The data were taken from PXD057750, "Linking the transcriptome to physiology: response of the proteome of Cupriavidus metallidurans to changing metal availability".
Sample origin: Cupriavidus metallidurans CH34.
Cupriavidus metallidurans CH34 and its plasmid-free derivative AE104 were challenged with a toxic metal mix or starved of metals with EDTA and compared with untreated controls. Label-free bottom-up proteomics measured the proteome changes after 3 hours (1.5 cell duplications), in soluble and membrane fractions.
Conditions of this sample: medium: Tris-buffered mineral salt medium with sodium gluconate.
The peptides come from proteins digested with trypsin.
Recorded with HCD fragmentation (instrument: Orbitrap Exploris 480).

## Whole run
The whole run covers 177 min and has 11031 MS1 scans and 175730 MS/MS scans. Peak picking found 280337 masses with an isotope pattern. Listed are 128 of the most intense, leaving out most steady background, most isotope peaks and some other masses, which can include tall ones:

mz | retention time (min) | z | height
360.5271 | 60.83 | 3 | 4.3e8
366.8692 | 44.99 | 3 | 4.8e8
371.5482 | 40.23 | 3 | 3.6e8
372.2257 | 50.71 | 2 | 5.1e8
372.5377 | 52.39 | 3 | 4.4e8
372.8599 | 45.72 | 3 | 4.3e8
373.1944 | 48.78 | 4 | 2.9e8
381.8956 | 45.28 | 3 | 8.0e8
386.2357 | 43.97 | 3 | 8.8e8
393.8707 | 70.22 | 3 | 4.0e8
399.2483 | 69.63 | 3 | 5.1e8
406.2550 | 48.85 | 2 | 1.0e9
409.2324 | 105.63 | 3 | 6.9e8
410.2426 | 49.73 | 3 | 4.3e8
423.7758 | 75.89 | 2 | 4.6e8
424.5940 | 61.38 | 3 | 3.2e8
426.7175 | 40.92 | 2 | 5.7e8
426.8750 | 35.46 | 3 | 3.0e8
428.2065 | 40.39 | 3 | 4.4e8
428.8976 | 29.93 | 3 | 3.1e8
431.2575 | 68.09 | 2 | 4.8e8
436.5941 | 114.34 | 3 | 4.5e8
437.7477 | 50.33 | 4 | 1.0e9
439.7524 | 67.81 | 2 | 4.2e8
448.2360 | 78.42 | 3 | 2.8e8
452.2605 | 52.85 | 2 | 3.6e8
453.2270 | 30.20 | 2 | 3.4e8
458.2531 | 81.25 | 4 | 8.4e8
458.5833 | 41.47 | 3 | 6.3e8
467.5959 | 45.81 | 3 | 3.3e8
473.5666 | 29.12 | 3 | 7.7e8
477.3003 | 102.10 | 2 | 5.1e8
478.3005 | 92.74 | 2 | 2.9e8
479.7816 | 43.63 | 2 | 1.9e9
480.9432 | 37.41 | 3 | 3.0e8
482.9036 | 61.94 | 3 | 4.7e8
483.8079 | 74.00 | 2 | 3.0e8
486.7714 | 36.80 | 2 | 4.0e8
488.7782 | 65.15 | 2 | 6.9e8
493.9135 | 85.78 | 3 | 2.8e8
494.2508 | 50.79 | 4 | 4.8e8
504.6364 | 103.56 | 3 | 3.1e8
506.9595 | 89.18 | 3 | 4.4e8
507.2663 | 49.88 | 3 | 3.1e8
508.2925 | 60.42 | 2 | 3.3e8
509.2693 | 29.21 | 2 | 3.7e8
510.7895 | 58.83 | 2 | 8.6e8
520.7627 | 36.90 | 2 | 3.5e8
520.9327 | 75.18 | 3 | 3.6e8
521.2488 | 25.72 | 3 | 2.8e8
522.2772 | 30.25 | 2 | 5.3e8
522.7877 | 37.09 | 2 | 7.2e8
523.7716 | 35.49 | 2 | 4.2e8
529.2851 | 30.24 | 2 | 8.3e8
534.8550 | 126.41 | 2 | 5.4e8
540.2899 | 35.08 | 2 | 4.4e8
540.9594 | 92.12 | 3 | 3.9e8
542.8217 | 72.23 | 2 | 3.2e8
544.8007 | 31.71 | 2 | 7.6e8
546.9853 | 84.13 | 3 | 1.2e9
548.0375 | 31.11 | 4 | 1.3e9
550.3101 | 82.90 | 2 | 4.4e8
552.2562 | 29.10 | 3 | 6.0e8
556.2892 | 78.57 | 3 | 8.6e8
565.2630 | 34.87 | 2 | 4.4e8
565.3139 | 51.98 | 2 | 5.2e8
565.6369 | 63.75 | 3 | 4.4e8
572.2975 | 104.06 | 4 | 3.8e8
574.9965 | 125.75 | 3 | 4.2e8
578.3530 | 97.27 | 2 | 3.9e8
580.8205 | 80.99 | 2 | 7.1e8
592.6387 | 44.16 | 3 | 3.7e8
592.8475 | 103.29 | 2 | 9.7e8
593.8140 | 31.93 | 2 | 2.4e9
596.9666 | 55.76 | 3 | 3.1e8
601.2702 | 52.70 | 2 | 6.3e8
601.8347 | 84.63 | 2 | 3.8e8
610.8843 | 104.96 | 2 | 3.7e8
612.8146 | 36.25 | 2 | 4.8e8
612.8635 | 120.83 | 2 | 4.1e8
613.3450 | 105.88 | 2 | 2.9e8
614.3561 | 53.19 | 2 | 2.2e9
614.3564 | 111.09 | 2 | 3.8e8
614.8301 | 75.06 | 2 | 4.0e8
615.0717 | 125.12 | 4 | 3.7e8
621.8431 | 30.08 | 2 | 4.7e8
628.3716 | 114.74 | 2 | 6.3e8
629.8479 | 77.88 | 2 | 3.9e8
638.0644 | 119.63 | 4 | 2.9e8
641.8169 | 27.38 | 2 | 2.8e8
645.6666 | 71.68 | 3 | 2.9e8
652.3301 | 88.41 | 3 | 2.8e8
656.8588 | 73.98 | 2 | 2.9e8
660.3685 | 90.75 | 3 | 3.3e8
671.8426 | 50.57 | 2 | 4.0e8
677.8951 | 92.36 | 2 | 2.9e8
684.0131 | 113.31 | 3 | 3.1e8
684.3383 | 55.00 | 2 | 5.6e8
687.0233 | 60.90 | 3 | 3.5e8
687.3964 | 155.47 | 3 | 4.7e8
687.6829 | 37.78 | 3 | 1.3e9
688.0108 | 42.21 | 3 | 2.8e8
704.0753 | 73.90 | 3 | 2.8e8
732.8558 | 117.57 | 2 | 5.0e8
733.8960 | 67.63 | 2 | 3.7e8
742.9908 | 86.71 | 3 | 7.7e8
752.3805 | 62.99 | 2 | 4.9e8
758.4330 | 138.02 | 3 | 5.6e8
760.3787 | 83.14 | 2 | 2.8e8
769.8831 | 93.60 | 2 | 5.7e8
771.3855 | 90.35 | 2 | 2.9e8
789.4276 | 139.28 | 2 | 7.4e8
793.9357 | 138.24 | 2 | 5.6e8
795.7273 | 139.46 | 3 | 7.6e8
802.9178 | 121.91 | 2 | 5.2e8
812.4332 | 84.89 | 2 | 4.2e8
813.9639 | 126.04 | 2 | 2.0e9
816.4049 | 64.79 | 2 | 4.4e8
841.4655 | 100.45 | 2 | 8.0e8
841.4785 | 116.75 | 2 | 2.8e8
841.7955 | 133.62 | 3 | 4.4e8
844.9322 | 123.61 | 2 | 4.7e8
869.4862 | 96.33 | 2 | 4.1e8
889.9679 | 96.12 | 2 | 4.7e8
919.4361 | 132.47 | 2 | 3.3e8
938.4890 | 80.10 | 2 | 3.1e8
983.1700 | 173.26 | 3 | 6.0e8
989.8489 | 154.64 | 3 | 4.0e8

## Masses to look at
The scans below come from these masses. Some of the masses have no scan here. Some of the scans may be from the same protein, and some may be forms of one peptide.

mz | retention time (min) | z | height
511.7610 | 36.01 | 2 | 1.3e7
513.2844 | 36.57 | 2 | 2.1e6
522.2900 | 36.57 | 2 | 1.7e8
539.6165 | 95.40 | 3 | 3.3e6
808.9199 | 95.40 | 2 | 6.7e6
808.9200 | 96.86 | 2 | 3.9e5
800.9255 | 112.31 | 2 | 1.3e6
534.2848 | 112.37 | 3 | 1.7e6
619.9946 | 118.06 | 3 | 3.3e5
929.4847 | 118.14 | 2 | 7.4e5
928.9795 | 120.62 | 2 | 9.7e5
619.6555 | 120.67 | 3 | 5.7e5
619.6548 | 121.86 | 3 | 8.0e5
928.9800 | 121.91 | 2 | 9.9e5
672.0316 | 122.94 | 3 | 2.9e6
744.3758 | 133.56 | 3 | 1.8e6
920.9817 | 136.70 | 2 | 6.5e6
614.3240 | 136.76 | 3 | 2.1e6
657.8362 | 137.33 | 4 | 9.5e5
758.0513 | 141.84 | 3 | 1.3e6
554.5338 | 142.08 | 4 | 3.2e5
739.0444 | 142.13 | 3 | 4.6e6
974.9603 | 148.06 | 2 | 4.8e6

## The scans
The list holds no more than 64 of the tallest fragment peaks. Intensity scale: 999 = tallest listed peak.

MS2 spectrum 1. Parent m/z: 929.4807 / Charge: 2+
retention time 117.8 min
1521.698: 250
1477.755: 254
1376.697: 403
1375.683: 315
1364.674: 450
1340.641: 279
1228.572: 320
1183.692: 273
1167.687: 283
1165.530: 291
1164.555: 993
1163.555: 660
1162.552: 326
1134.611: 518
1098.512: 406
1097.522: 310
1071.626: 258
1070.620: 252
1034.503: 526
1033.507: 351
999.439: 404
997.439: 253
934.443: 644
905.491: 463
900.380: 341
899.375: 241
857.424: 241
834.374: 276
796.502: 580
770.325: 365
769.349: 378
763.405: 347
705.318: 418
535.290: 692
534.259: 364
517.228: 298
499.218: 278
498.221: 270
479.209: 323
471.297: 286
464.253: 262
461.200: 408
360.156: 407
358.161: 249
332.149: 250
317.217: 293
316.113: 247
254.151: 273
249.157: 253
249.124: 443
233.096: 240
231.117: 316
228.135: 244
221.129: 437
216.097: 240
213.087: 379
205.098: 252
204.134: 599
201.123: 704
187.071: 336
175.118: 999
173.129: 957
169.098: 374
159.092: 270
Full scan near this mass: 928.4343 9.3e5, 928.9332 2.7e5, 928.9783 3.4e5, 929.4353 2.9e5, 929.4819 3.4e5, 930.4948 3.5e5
Peak annotations: y2 (204.134), y3 (317.217), y4 (464.253), y5 (535.290), y11 (1134.611), b2 (249.124), b4 (479.209), y11-CH4SO (1070.620), b2-H2O (231.117), b3-H2O (360.156), b4-H2O (461.200), b6-H2O (705.318), b13-H2O (1375.683), a2 (221.129), y11-CH4SO iso1 (1071.626), b13-H2O iso1 (1376.697)
ID: FTETMLSQTGLIAM[Oxidation]IGK picked at isotope +1
Chance of being right: 0.90
Protein: Fumarate hydratase class I (fumA, Q1LL24)

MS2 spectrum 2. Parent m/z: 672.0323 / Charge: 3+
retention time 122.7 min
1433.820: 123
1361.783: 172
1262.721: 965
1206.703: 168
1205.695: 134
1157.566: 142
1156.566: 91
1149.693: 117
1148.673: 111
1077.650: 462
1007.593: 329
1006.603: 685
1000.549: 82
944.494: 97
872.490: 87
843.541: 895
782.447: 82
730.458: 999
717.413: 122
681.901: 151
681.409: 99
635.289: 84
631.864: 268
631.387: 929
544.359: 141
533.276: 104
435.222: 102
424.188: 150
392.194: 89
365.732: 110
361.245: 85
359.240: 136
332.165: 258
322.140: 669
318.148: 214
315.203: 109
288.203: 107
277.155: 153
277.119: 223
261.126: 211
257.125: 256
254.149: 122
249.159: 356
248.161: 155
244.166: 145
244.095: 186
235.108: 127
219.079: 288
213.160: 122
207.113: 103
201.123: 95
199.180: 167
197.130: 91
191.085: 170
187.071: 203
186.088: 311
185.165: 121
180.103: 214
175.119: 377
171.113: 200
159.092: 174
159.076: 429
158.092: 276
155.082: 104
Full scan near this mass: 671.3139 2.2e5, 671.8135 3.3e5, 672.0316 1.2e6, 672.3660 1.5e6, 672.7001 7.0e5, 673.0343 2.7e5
Peak annotations: y1 (175.119), y2 (288.203), y3 (359.240), y4 (544.359), y5 (631.387), y6 (730.458), y6²⁺ (365.732), y7 (843.541), y8 (1006.603), y9 (1077.650), y10 (1148.673), y11 (1205.695), y12 (1262.721), y12²⁺ (631.864), y13 (1361.783), b2 (159.076), b3 (322.140), b4 (435.222), y1-NH3 (158.092), b6-H2O (635.289), AV internal (171.113), LV-CO internal (185.165), GGA internal (186.088), M[Oxidation]A-CO internal (191.085), AY-CO internal (207.113), LV internal (213.160), M[Oxidation]A internal (219.079), AY internal (235.108), YL-CO internal (249.159), GGAA internal (257.125), LM[Oxidation] internal (261.126), YL internal (277.155), M[Oxidation]AV internal (318.148), LM[Oxidation]A internal (332.165), YLM[Oxidation] internal (424.188), y11 iso1 (1206.703)
ID: SAYLM[Oxidation]AVGGAAYLVSK[Carbamidomethyl]AIR
Chance of being right: 0.90
Protein: Fumarate hydratase class I (fumA, Q1LL24)

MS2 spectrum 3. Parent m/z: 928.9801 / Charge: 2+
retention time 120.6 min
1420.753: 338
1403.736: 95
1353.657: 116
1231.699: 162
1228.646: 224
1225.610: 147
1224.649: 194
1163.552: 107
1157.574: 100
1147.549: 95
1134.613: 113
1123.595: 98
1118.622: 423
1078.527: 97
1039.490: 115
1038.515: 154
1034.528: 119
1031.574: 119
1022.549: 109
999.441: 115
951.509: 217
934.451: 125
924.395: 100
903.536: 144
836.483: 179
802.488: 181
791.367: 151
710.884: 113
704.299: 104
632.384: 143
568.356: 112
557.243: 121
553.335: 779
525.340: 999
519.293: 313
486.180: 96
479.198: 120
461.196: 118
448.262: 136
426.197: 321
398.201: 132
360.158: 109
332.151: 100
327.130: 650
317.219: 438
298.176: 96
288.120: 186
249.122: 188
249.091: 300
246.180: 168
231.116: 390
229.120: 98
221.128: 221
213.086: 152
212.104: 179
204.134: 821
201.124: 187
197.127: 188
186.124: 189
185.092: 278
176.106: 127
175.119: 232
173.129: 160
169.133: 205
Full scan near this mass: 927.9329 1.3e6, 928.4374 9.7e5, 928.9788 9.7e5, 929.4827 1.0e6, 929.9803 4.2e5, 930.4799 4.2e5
Peak annotations: y2 (204.134), y3 (317.219), y4 (448.262), y5 (519.293), y6 (632.384), y8 (802.488), y9 (903.536), y10 (1031.574), y11 (1118.622), y12 (1231.699), b2 (249.122), y2-H2O (186.124), b2-H2O (231.116), b3-H2O (360.158), b4-H2O (461.196), a2 (221.128)
ID: FTETM[Oxidation]LSQTGLIAMIGK
Chance of being right: 0.99
Protein: Fumarate hydratase class I (fumA, Q1LL24)

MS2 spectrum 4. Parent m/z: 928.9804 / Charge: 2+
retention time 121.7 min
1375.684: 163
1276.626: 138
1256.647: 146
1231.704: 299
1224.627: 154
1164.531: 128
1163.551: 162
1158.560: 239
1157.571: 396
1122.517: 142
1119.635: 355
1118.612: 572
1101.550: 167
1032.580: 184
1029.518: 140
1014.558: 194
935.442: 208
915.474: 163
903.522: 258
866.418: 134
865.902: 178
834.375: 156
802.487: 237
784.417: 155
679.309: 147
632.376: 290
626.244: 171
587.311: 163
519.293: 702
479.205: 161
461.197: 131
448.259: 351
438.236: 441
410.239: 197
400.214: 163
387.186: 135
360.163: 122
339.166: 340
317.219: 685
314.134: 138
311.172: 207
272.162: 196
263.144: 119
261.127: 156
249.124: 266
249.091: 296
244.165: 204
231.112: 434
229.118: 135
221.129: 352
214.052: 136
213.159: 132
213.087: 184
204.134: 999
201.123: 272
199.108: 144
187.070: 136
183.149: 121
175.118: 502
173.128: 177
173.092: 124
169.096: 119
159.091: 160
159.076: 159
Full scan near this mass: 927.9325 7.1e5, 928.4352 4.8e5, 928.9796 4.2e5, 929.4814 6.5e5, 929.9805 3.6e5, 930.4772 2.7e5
The same precursor as scan 3. The peaks in common include that scan's y3, y4, y5, y6, y8, y9, y11 and y12.
Peak annotations: y2 (204.134), y3 (317.219), y4 (448.259), y5 (519.293), y6 (632.376), y8 (802.487), y9 (903.522), y11 (1118.612), y12 (1231.704), b2 (249.124), b4 (479.205), b5 (626.244), y10-NH3 (1014.558), b2-H2O (231.112), b4-H2O (461.197), a2 (221.129), TG internal (159.076), LS-CO internal (173.128), LS internal (201.123), TM[Oxidation] internal (249.091), M[Oxidation]L internal (261.127), TGL internal (272.162), QTGL internal (400.214)
ID: FTETM[Oxidation]LSQTGLIAMIGK
Chance of being right: 0.99
Protein: Fumarate hydratase class I (fumA, Q1LL24)

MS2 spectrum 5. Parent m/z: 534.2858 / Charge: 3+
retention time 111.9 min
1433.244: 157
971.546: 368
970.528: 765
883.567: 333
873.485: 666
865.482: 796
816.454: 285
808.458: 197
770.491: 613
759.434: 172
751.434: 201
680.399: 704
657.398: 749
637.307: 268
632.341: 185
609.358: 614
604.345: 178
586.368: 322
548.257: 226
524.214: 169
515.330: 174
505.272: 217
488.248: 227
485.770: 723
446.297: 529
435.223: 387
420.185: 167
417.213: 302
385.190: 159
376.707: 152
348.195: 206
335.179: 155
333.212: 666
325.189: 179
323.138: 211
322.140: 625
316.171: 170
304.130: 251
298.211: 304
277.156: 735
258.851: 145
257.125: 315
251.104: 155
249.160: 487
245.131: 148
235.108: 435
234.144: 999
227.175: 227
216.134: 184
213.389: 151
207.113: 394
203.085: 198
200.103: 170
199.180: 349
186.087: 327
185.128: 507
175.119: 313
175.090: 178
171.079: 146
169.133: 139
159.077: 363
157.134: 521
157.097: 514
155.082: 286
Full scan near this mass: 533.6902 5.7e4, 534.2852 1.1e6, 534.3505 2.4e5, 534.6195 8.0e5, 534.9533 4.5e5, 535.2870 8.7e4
Relative to scan 2, the neutral mass is about 413.24 Da lighter. Recurring here: scan 2's b2, b3 and b4.
Peak annotations: y2 (234.144), y3 (333.212), y4 (446.297), y5 (609.358), y6 (680.399), y7 (751.434), y8 (808.458), y9 (865.482), y15³⁺ (505.272), b2 (159.077), b3 (322.140), b4 (435.223), b6 (637.307), y2-H2O (216.134), b3-H2O (304.130), b4-H2O (417.213), b5-H2O (548.257), GGA internal (186.087), GAA internal (200.103), GGAA internal (257.125), LMA internal (316.171)
ID: SAYLMAVGGAAYLVSK
Chance of being right: 0.99
Protein: Fumarate hydratase class I (fumA, Q1LL24)

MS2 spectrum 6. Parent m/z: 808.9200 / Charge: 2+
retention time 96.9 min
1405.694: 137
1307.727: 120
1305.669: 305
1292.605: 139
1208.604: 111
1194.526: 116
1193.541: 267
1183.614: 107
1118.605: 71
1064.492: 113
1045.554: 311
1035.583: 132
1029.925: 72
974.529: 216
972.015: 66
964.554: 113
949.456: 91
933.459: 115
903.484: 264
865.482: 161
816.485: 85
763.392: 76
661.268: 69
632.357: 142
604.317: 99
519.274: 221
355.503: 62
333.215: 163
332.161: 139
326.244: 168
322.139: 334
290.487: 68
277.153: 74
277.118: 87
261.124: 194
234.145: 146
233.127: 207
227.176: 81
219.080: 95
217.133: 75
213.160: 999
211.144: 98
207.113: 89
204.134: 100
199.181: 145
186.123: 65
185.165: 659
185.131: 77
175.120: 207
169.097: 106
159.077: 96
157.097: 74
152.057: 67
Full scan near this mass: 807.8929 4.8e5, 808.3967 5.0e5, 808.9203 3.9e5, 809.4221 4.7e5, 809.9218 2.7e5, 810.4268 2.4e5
Compared with scan 5, this peptide measures about 15.99 Da heavier. Recurring here: that scan's b2, b3, y2, y3 and y9.
Peak annotations: y2 (234.145), y3 (333.215), y9 (865.482), y10 (964.554), y11 (1035.583), b2 (159.077), b3 (322.139)
ID: SAYLM[Oxidation]AVGGAAYLVSK
Chance of being right: 0.90
Protein: Fumarate hydratase class I (fumA, Q1LL24)

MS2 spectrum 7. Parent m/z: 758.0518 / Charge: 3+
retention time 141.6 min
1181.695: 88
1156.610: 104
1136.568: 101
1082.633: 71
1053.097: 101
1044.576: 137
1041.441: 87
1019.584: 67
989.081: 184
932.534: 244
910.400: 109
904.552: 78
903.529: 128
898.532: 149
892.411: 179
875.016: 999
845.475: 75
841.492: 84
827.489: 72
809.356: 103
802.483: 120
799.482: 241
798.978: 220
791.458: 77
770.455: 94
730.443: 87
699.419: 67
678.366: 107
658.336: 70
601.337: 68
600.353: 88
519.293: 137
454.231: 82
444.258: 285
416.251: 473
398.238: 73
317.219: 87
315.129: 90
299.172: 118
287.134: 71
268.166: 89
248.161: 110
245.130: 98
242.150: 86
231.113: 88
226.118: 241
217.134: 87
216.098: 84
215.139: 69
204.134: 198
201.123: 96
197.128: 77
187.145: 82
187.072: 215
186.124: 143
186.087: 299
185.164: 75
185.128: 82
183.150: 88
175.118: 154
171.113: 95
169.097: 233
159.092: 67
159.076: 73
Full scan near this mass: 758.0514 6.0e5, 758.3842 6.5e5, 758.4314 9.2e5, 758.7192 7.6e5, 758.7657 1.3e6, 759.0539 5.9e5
Peak annotations: y2 (204.134), y3 (317.219), y5 (519.293), y8 (802.483), y9 (903.529), b6 (809.356), b7 (910.400), b8 (1041.441), y2-H2O (186.124), p²⁺ (1136.568)
ID: MDK[Carbamidomethyl]FTETMLSQTGLIAMIGK
Chance of being right: 0.25
Other possibilities: [Carbamidomethyl]-MDKFTETMLSQTGLIAMIGK (confidence 0.10)
Protein: Fumarate hydratase class I (fumA, Q1LL24), if the peptide is right

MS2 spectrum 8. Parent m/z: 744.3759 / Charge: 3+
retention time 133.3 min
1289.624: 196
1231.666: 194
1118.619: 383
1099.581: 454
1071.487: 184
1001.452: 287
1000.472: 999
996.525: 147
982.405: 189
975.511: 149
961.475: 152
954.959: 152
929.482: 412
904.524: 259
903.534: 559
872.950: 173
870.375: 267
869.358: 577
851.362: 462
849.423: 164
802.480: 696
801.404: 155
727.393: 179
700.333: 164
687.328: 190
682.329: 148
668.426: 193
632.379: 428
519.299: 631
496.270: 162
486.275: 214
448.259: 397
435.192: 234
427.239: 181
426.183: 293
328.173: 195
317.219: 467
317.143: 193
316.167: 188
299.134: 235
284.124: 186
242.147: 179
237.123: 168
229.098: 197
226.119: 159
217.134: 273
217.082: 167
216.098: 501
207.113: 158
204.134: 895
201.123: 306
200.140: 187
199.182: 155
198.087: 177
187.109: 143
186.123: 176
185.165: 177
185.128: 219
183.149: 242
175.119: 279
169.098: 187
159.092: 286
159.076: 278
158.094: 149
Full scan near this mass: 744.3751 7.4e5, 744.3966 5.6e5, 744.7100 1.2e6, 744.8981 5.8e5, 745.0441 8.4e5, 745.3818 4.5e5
Relative to scan 4, this peptide measures about 374.16 Da heavier. Recurring here: that scan's y2, y3, y4, y5, y6, y8, y9 and y11.
Peak annotations: y2 (204.134), y3 (317.219), y4 (448.259), y5 (519.299), y6 (632.379), y8 (802.480), y9 (903.534), y11 (1118.619), b7 (869.358), b7²⁺ (435.192), y2-H2O (186.123), y2-NH3 (187.109), b7-H2O (851.362), b7-H2O²⁺ (426.183), b8-H2O (982.405), IAM internal (316.167)
ID: M[Oxidation]DKFTETMLSQTGLIAMIGK
Chance of being right: 0.90
Protein: Fumarate hydratase class I (fumA, Q1LL24)

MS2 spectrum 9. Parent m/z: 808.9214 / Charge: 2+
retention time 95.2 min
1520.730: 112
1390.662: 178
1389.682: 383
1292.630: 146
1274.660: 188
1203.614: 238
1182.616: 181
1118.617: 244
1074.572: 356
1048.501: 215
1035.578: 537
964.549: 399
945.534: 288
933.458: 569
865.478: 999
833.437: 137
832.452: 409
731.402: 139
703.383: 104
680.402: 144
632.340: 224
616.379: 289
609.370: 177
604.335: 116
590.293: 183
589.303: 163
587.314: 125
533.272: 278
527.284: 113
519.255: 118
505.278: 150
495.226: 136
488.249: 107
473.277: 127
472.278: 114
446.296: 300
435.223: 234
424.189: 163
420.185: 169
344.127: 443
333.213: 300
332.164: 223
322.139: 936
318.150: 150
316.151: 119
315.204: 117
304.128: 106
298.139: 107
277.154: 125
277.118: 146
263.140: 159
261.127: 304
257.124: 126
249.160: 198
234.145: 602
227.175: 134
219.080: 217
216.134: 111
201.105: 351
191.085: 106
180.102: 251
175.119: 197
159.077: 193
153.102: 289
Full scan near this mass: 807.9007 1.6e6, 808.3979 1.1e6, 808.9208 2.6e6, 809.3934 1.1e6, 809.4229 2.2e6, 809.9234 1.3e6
Same precursor as scan 6, but 2 min earlier. The peaks in common include scan 6's b2, b3, y2, y3, y9, y10 and y11.
Peak annotations: y2 (234.145), y3 (333.213), y4 (446.296), y6 (680.402), y9 (865.478), y10 (964.549), y11 (1035.578), y12 (1182.616), b2 (159.077), b3 (322.139), b4 (435.223), y2-H2O (216.134), y3-H2O (315.204), y12-CH4SO (1118.617), b3-H2O (304.128), GGAA internal (257.124), M[Oxidation]AV internal (318.150), LM[Oxidation]A internal (332.164), YLM[Oxidation] internal (424.189), AYLM[Oxidation] internal (495.226)
ID: SAYLM[Oxidation]AVGGAAYLVSK
Chance of being right: 0.99
Protein: Fumarate hydratase class I (fumA, Q1LL24)

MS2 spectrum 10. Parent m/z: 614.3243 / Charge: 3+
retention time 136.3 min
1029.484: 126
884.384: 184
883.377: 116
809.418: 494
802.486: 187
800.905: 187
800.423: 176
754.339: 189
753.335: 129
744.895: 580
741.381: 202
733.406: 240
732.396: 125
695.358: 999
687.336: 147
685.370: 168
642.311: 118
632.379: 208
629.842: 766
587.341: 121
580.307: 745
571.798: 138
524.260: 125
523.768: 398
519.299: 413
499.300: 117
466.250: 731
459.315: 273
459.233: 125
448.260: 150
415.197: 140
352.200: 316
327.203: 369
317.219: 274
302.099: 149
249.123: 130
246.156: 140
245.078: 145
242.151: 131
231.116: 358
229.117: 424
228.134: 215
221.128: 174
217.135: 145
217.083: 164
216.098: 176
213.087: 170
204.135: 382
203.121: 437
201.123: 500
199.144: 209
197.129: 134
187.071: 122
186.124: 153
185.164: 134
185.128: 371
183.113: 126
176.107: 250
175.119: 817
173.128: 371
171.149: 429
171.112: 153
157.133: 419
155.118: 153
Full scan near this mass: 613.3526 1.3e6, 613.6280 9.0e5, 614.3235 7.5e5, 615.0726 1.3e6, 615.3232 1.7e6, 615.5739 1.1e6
Compared with scan 3, the neutral mass is about 15.99 Da lighter. Shared peaks include scan 3's b2, y2, y3, y4, y5, y6 and y8.
Peak annotations: y2 (204.135), y3 (317.219), y4 (448.260), y5 (519.299), y6 (632.379), y8 (802.486), y14²⁺ (732.396), b2 (249.123), y2-H2O (186.124), b2-H2O (231.116), a2 (221.128)
ID: FTETMLSQTGLIAMIGK
Chance of being right: 0.90
Protein: Fumarate hydratase class I (fumA, Q1LL24)

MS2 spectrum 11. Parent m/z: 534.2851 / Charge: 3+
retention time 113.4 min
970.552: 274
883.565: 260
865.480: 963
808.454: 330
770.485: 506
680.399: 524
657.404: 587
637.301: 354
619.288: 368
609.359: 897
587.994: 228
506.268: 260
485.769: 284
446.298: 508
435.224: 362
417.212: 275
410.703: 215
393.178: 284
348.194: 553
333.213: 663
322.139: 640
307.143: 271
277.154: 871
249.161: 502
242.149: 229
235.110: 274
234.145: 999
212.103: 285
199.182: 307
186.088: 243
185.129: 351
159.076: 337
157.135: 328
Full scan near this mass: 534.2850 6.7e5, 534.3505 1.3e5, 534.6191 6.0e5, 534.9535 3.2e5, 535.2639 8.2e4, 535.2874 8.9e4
Same precursor as scan 5, but 2 min later. The peaks in common include that scan's b6, y2, y3, y4, y5, y6, y8 and y9.
Peak annotations: y2 (234.145), y3 (333.213), y4 (446.298), y5 (609.359), y6 (680.399), y8 (808.454), y9 (865.480), b2 (159.076), b3 (322.139), b4 (435.224), b6 (637.301), b4-H2O (417.212), b6-H2O (619.288), GGA internal (186.088), YL-CO internal (249.161), YL internal (277.154), AYL internal (348.194)
ID: SAYLMAVGGAAYLVSK
Chance of being right: 0.99
Protein: Fumarate hydratase class I (fumA, Q1LL24)

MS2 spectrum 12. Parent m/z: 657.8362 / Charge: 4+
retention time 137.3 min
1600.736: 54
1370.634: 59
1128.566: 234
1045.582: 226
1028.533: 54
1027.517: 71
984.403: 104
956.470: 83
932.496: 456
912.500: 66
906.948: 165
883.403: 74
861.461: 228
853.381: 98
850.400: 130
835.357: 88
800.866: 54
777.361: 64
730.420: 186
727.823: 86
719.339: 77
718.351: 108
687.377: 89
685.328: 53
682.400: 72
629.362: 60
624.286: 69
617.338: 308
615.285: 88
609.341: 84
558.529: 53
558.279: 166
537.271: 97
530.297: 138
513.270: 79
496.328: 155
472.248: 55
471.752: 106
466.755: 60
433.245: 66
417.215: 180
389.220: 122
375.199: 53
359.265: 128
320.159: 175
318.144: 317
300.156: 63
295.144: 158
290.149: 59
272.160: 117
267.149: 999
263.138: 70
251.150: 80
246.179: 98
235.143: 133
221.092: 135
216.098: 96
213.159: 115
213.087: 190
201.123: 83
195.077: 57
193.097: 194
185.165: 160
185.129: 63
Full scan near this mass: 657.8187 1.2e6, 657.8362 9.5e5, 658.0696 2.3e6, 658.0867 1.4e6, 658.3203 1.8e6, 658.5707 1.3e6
Peak annotations: y3 (375.199), y5 (617.338), y6 (730.420), y7 (861.461), y8 (932.496), y8²⁺ (466.755), y9 (1045.582), b7 (853.381), b7-H2O (835.357), TGL internal (272.160)
ID: MDKFTETMLSQTGLIAMIGK[Carbamidomethyl]AER
Chance of being right: 0.40
Protein: Fumarate hydratase class I (fumA, Q1LL24), if the peptide is right

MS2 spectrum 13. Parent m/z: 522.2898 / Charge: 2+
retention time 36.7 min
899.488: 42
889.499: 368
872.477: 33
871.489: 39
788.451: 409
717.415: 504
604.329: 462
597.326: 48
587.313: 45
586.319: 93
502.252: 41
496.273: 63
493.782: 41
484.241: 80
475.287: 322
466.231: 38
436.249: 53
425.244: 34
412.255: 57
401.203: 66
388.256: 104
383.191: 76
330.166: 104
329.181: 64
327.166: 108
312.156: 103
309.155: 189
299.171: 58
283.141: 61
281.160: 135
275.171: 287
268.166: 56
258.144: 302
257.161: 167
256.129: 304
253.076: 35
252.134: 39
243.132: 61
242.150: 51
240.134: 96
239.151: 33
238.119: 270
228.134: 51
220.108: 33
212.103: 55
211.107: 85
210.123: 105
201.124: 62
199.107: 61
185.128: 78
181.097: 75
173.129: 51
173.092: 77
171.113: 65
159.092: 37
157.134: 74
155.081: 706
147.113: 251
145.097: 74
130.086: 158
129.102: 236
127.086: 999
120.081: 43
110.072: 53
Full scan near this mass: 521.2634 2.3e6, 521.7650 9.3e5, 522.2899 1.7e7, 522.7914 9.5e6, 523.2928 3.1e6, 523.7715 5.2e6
Peak annotations: y1 (147.113), y2 (275.171), y3 (388.256), y4 (475.287), y5 (604.329), y6 (717.415), y7 (788.451), y8 (889.499), y9²⁺ (493.782), b2 (155.081), b3 (256.129), b4 (327.166), y1-H2O (129.102), y1-NH3 (130.086), y2-H2O (257.161), y2-NH3 (258.144), y5-H2O (586.319), y8-H2O (871.489), y8-NH3 (872.477), y8-H2O²⁺ (436.249), b3-H2O (238.119), b4-H2O (309.155), a2 (127.086), a3 (228.134), a4 (299.171), TA-CO internal (145.097), AI-CO internal (157.134), PT-CO internal (171.113), TA internal (173.092), SI-CO internal (173.129), PT-H2O internal (181.097), AI internal (185.128), PT internal (199.107), SI internal (201.124), IQ internal (242.150), IE internal (243.132), IES-H2O internal (312.156), SIQ internal (329.181), IES internal (330.166), AIES internal (401.203)
ID: GPTAIESIQK
Chance of being right: 0.99
Protein: Fumarate hydratase class I (fumA, Q1LL24)

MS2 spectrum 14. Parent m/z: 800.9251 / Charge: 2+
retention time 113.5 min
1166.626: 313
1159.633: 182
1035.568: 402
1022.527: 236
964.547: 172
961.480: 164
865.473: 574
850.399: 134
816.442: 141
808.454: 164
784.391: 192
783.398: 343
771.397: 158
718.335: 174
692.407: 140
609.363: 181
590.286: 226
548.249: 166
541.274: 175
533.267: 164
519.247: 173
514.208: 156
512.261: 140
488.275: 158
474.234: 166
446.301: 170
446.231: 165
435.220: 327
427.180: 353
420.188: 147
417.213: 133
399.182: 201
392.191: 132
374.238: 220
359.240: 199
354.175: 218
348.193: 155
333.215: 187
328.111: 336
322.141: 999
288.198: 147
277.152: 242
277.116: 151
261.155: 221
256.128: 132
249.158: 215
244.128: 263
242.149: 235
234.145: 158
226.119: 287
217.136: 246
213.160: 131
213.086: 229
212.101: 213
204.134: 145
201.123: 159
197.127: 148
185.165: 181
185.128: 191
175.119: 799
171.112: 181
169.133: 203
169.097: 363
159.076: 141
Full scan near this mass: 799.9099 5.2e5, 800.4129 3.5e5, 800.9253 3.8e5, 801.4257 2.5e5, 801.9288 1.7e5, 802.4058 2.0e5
Same neutral mass as scan 5, in a different charge state, but 2 min later. Shared peaks include scan 5's b3, b4, y2, y3, y4, y5, y8 and y9.
Peak annotations: y2 (234.145), y3 (333.215), y4 (446.301), y5 (609.363), y8 (808.454), y9 (865.473), y10 (964.547), y11 (1035.568), y12 (1166.626), b2 (159.076), b3 (322.141), b4 (435.220), b9 (850.399), b4-H2O (417.213), b5-H2O (548.249), AYL internal (348.193)
ID: SAYLMAVGGAAYLVSK
Chance of being right: 0.99
Protein: Fumarate hydratase class I (fumA, Q1LL24)

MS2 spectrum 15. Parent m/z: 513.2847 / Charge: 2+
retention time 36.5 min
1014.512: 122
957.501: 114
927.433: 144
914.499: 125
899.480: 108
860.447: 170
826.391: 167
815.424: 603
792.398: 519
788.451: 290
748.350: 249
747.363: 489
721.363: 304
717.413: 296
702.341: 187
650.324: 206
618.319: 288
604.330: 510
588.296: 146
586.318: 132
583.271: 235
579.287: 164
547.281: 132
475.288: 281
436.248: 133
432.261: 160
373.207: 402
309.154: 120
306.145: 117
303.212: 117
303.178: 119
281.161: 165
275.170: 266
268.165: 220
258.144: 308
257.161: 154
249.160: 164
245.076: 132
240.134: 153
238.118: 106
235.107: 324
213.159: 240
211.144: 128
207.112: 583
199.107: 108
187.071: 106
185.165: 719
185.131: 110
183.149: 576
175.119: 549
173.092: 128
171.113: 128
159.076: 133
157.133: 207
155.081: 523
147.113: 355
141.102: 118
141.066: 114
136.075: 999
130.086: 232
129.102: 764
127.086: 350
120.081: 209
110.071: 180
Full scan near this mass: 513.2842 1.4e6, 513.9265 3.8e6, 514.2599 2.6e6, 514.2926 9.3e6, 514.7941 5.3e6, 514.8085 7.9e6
Compared with scan 13, the neutral mass is about 18.01 Da lighter. Shared peaks include scan 13's b2, y1, y2, y4, y5, y6 and y7. Moved by the same mass: that scan's b3 to 238.118, b4 to 309.154.
Peak annotations: y1 (147.113), y2 (275.170), y4 (475.288), y5 (604.330), y6 (717.413), y7 (788.451), y8²⁺ (436.248), b2 (155.081), b3 (238.118), b4 (309.154), y1-H2O (129.102), y1-NH3 (130.086), y2-H2O (257.161), y2-NH3 (258.144), y5-H2O (586.318), a2 (127.086), a4 (281.161), T[Dehydrated]AI internal (268.165)
ID: GPT[Dehydrated]AIESIQK
Chance of being right: 0.90
Protein: Fumarate hydratase class I (fumA, Q1LL24)

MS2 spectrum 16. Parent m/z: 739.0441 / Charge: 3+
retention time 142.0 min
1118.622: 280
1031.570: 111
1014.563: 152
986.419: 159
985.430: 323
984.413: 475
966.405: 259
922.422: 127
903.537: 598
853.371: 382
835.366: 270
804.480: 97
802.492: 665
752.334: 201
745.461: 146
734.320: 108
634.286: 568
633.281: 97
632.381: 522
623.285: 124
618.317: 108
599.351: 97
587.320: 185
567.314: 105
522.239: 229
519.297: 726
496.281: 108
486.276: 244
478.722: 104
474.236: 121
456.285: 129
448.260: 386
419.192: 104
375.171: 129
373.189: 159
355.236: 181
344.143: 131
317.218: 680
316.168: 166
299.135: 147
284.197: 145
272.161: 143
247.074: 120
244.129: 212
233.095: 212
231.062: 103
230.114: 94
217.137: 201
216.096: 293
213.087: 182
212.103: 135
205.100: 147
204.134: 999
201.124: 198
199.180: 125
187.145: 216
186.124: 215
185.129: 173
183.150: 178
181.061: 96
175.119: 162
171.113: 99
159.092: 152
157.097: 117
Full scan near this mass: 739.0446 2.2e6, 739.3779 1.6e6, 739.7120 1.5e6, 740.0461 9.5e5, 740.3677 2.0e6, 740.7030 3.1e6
Against scan 8, this peptide measures about 16.00 Da lighter. Shared peaks include that scan's y2, y3, y4, y5, y6, y8, y9 and y11. Moved by the same mass: scan 8's b7 to 853.371.
Peak annotations: y2 (204.134), y3 (317.218), y4 (448.260), y5 (519.297), y6 (632.381), y7 (745.461), y8 (802.492), y9 (903.537), y11 (1118.622), b2 (247.074), b3 (375.171), b4 (522.239), b5 (623.285), b6 (752.334), b7 (853.371), b8 (984.413), y2-H2O (186.124), y10-NH3 (1014.563), b6-H2O (734.320), b7-H2O (835.366), b8-H2O (966.405), GL internal (171.113), IA internal (185.129), LS internal (201.124), TM-CO internal (205.100), QT-H2O internal (212.103), SQ internal (216.096), QT internal (230.114), TM internal (233.095), DK internal (244.129), TGL internal (272.161), GLI internal (284.197), IAM internal (316.168), GLIA internal (355.236), AMIG internal (373.189)
ID: MDKFTETMLSQTGLIAMIGK
Chance of being right: 0.99
Protein: Fumarate hydratase class I (fumA, Q1LL24)

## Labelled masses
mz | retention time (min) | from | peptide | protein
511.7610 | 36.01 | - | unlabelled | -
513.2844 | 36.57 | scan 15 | GPT[Dehydrated]AIESIQK | fumA
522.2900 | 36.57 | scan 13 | GPTAIESIQK | fumA
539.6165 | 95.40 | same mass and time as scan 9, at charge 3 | SAYLM[Oxidation]AVGGAAYLVSK | fumA
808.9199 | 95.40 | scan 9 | SAYLM[Oxidation]AVGGAAYLVSK | fumA
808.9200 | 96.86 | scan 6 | SAYLM[Oxidation]AVGGAAYLVSK | fumA
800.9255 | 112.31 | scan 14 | SAYLMAVGGAAYLVSK | fumA
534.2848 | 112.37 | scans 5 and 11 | SAYLMAVGGAAYLVSK | fumA
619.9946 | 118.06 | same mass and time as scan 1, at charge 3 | FTETMLSQTGLIAM[Oxidation]IGK picked at isotope +1 | fumA
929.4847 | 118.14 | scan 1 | FTETMLSQTGLIAM[Oxidation]IGK picked at isotope +1 | fumA
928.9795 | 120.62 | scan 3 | FTETM[Oxidation]LSQTGLIAMIGK | fumA
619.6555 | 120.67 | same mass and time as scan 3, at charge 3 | FTETM[Oxidation]LSQTGLIAMIGK | fumA
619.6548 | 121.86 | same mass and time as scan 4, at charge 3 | FTETM[Oxidation]LSQTGLIAMIGK | fumA
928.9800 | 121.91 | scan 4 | FTETM[Oxidation]LSQTGLIAMIGK | fumA
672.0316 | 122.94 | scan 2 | SAYLM[Oxidation]AVGGAAYLVSK[Carbamidomethyl]AIR | fumA
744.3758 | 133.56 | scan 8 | M[Oxidation]DKFTETMLSQTGLIAMIGK | fumA
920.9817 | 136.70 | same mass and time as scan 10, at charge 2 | FTETMLSQTGLIAMIGK | fumA
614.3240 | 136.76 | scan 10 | FTETMLSQTGLIAMIGK | fumA
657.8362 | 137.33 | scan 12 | MDKFTETMLSQTGLIAMIGK[Carbamidomethyl]AER (only a guess) | fumA, if the peptide is right
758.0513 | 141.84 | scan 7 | MDK[Carbamidomethyl]FTETMLSQTGLIAMIGK (only a guess) | fumA, if the peptide is right
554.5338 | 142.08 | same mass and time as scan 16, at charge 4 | MDKFTETMLSQTGLIAMIGK | fumA
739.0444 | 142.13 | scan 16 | MDKFTETMLSQTGLIAMIGK | fumA
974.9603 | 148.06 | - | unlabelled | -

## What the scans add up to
- Scans 1, 2, 3, 4, 5, 6, 8, 9, 10, 11, 13, 14, 15 and 16: 5 peptides of Fumarate hydratase class I (fumA, Q1LL24). These scans cover residues 412-431, 435-444 and 447-465 of its 521 residues. Scans 7 and 12 may belong here too.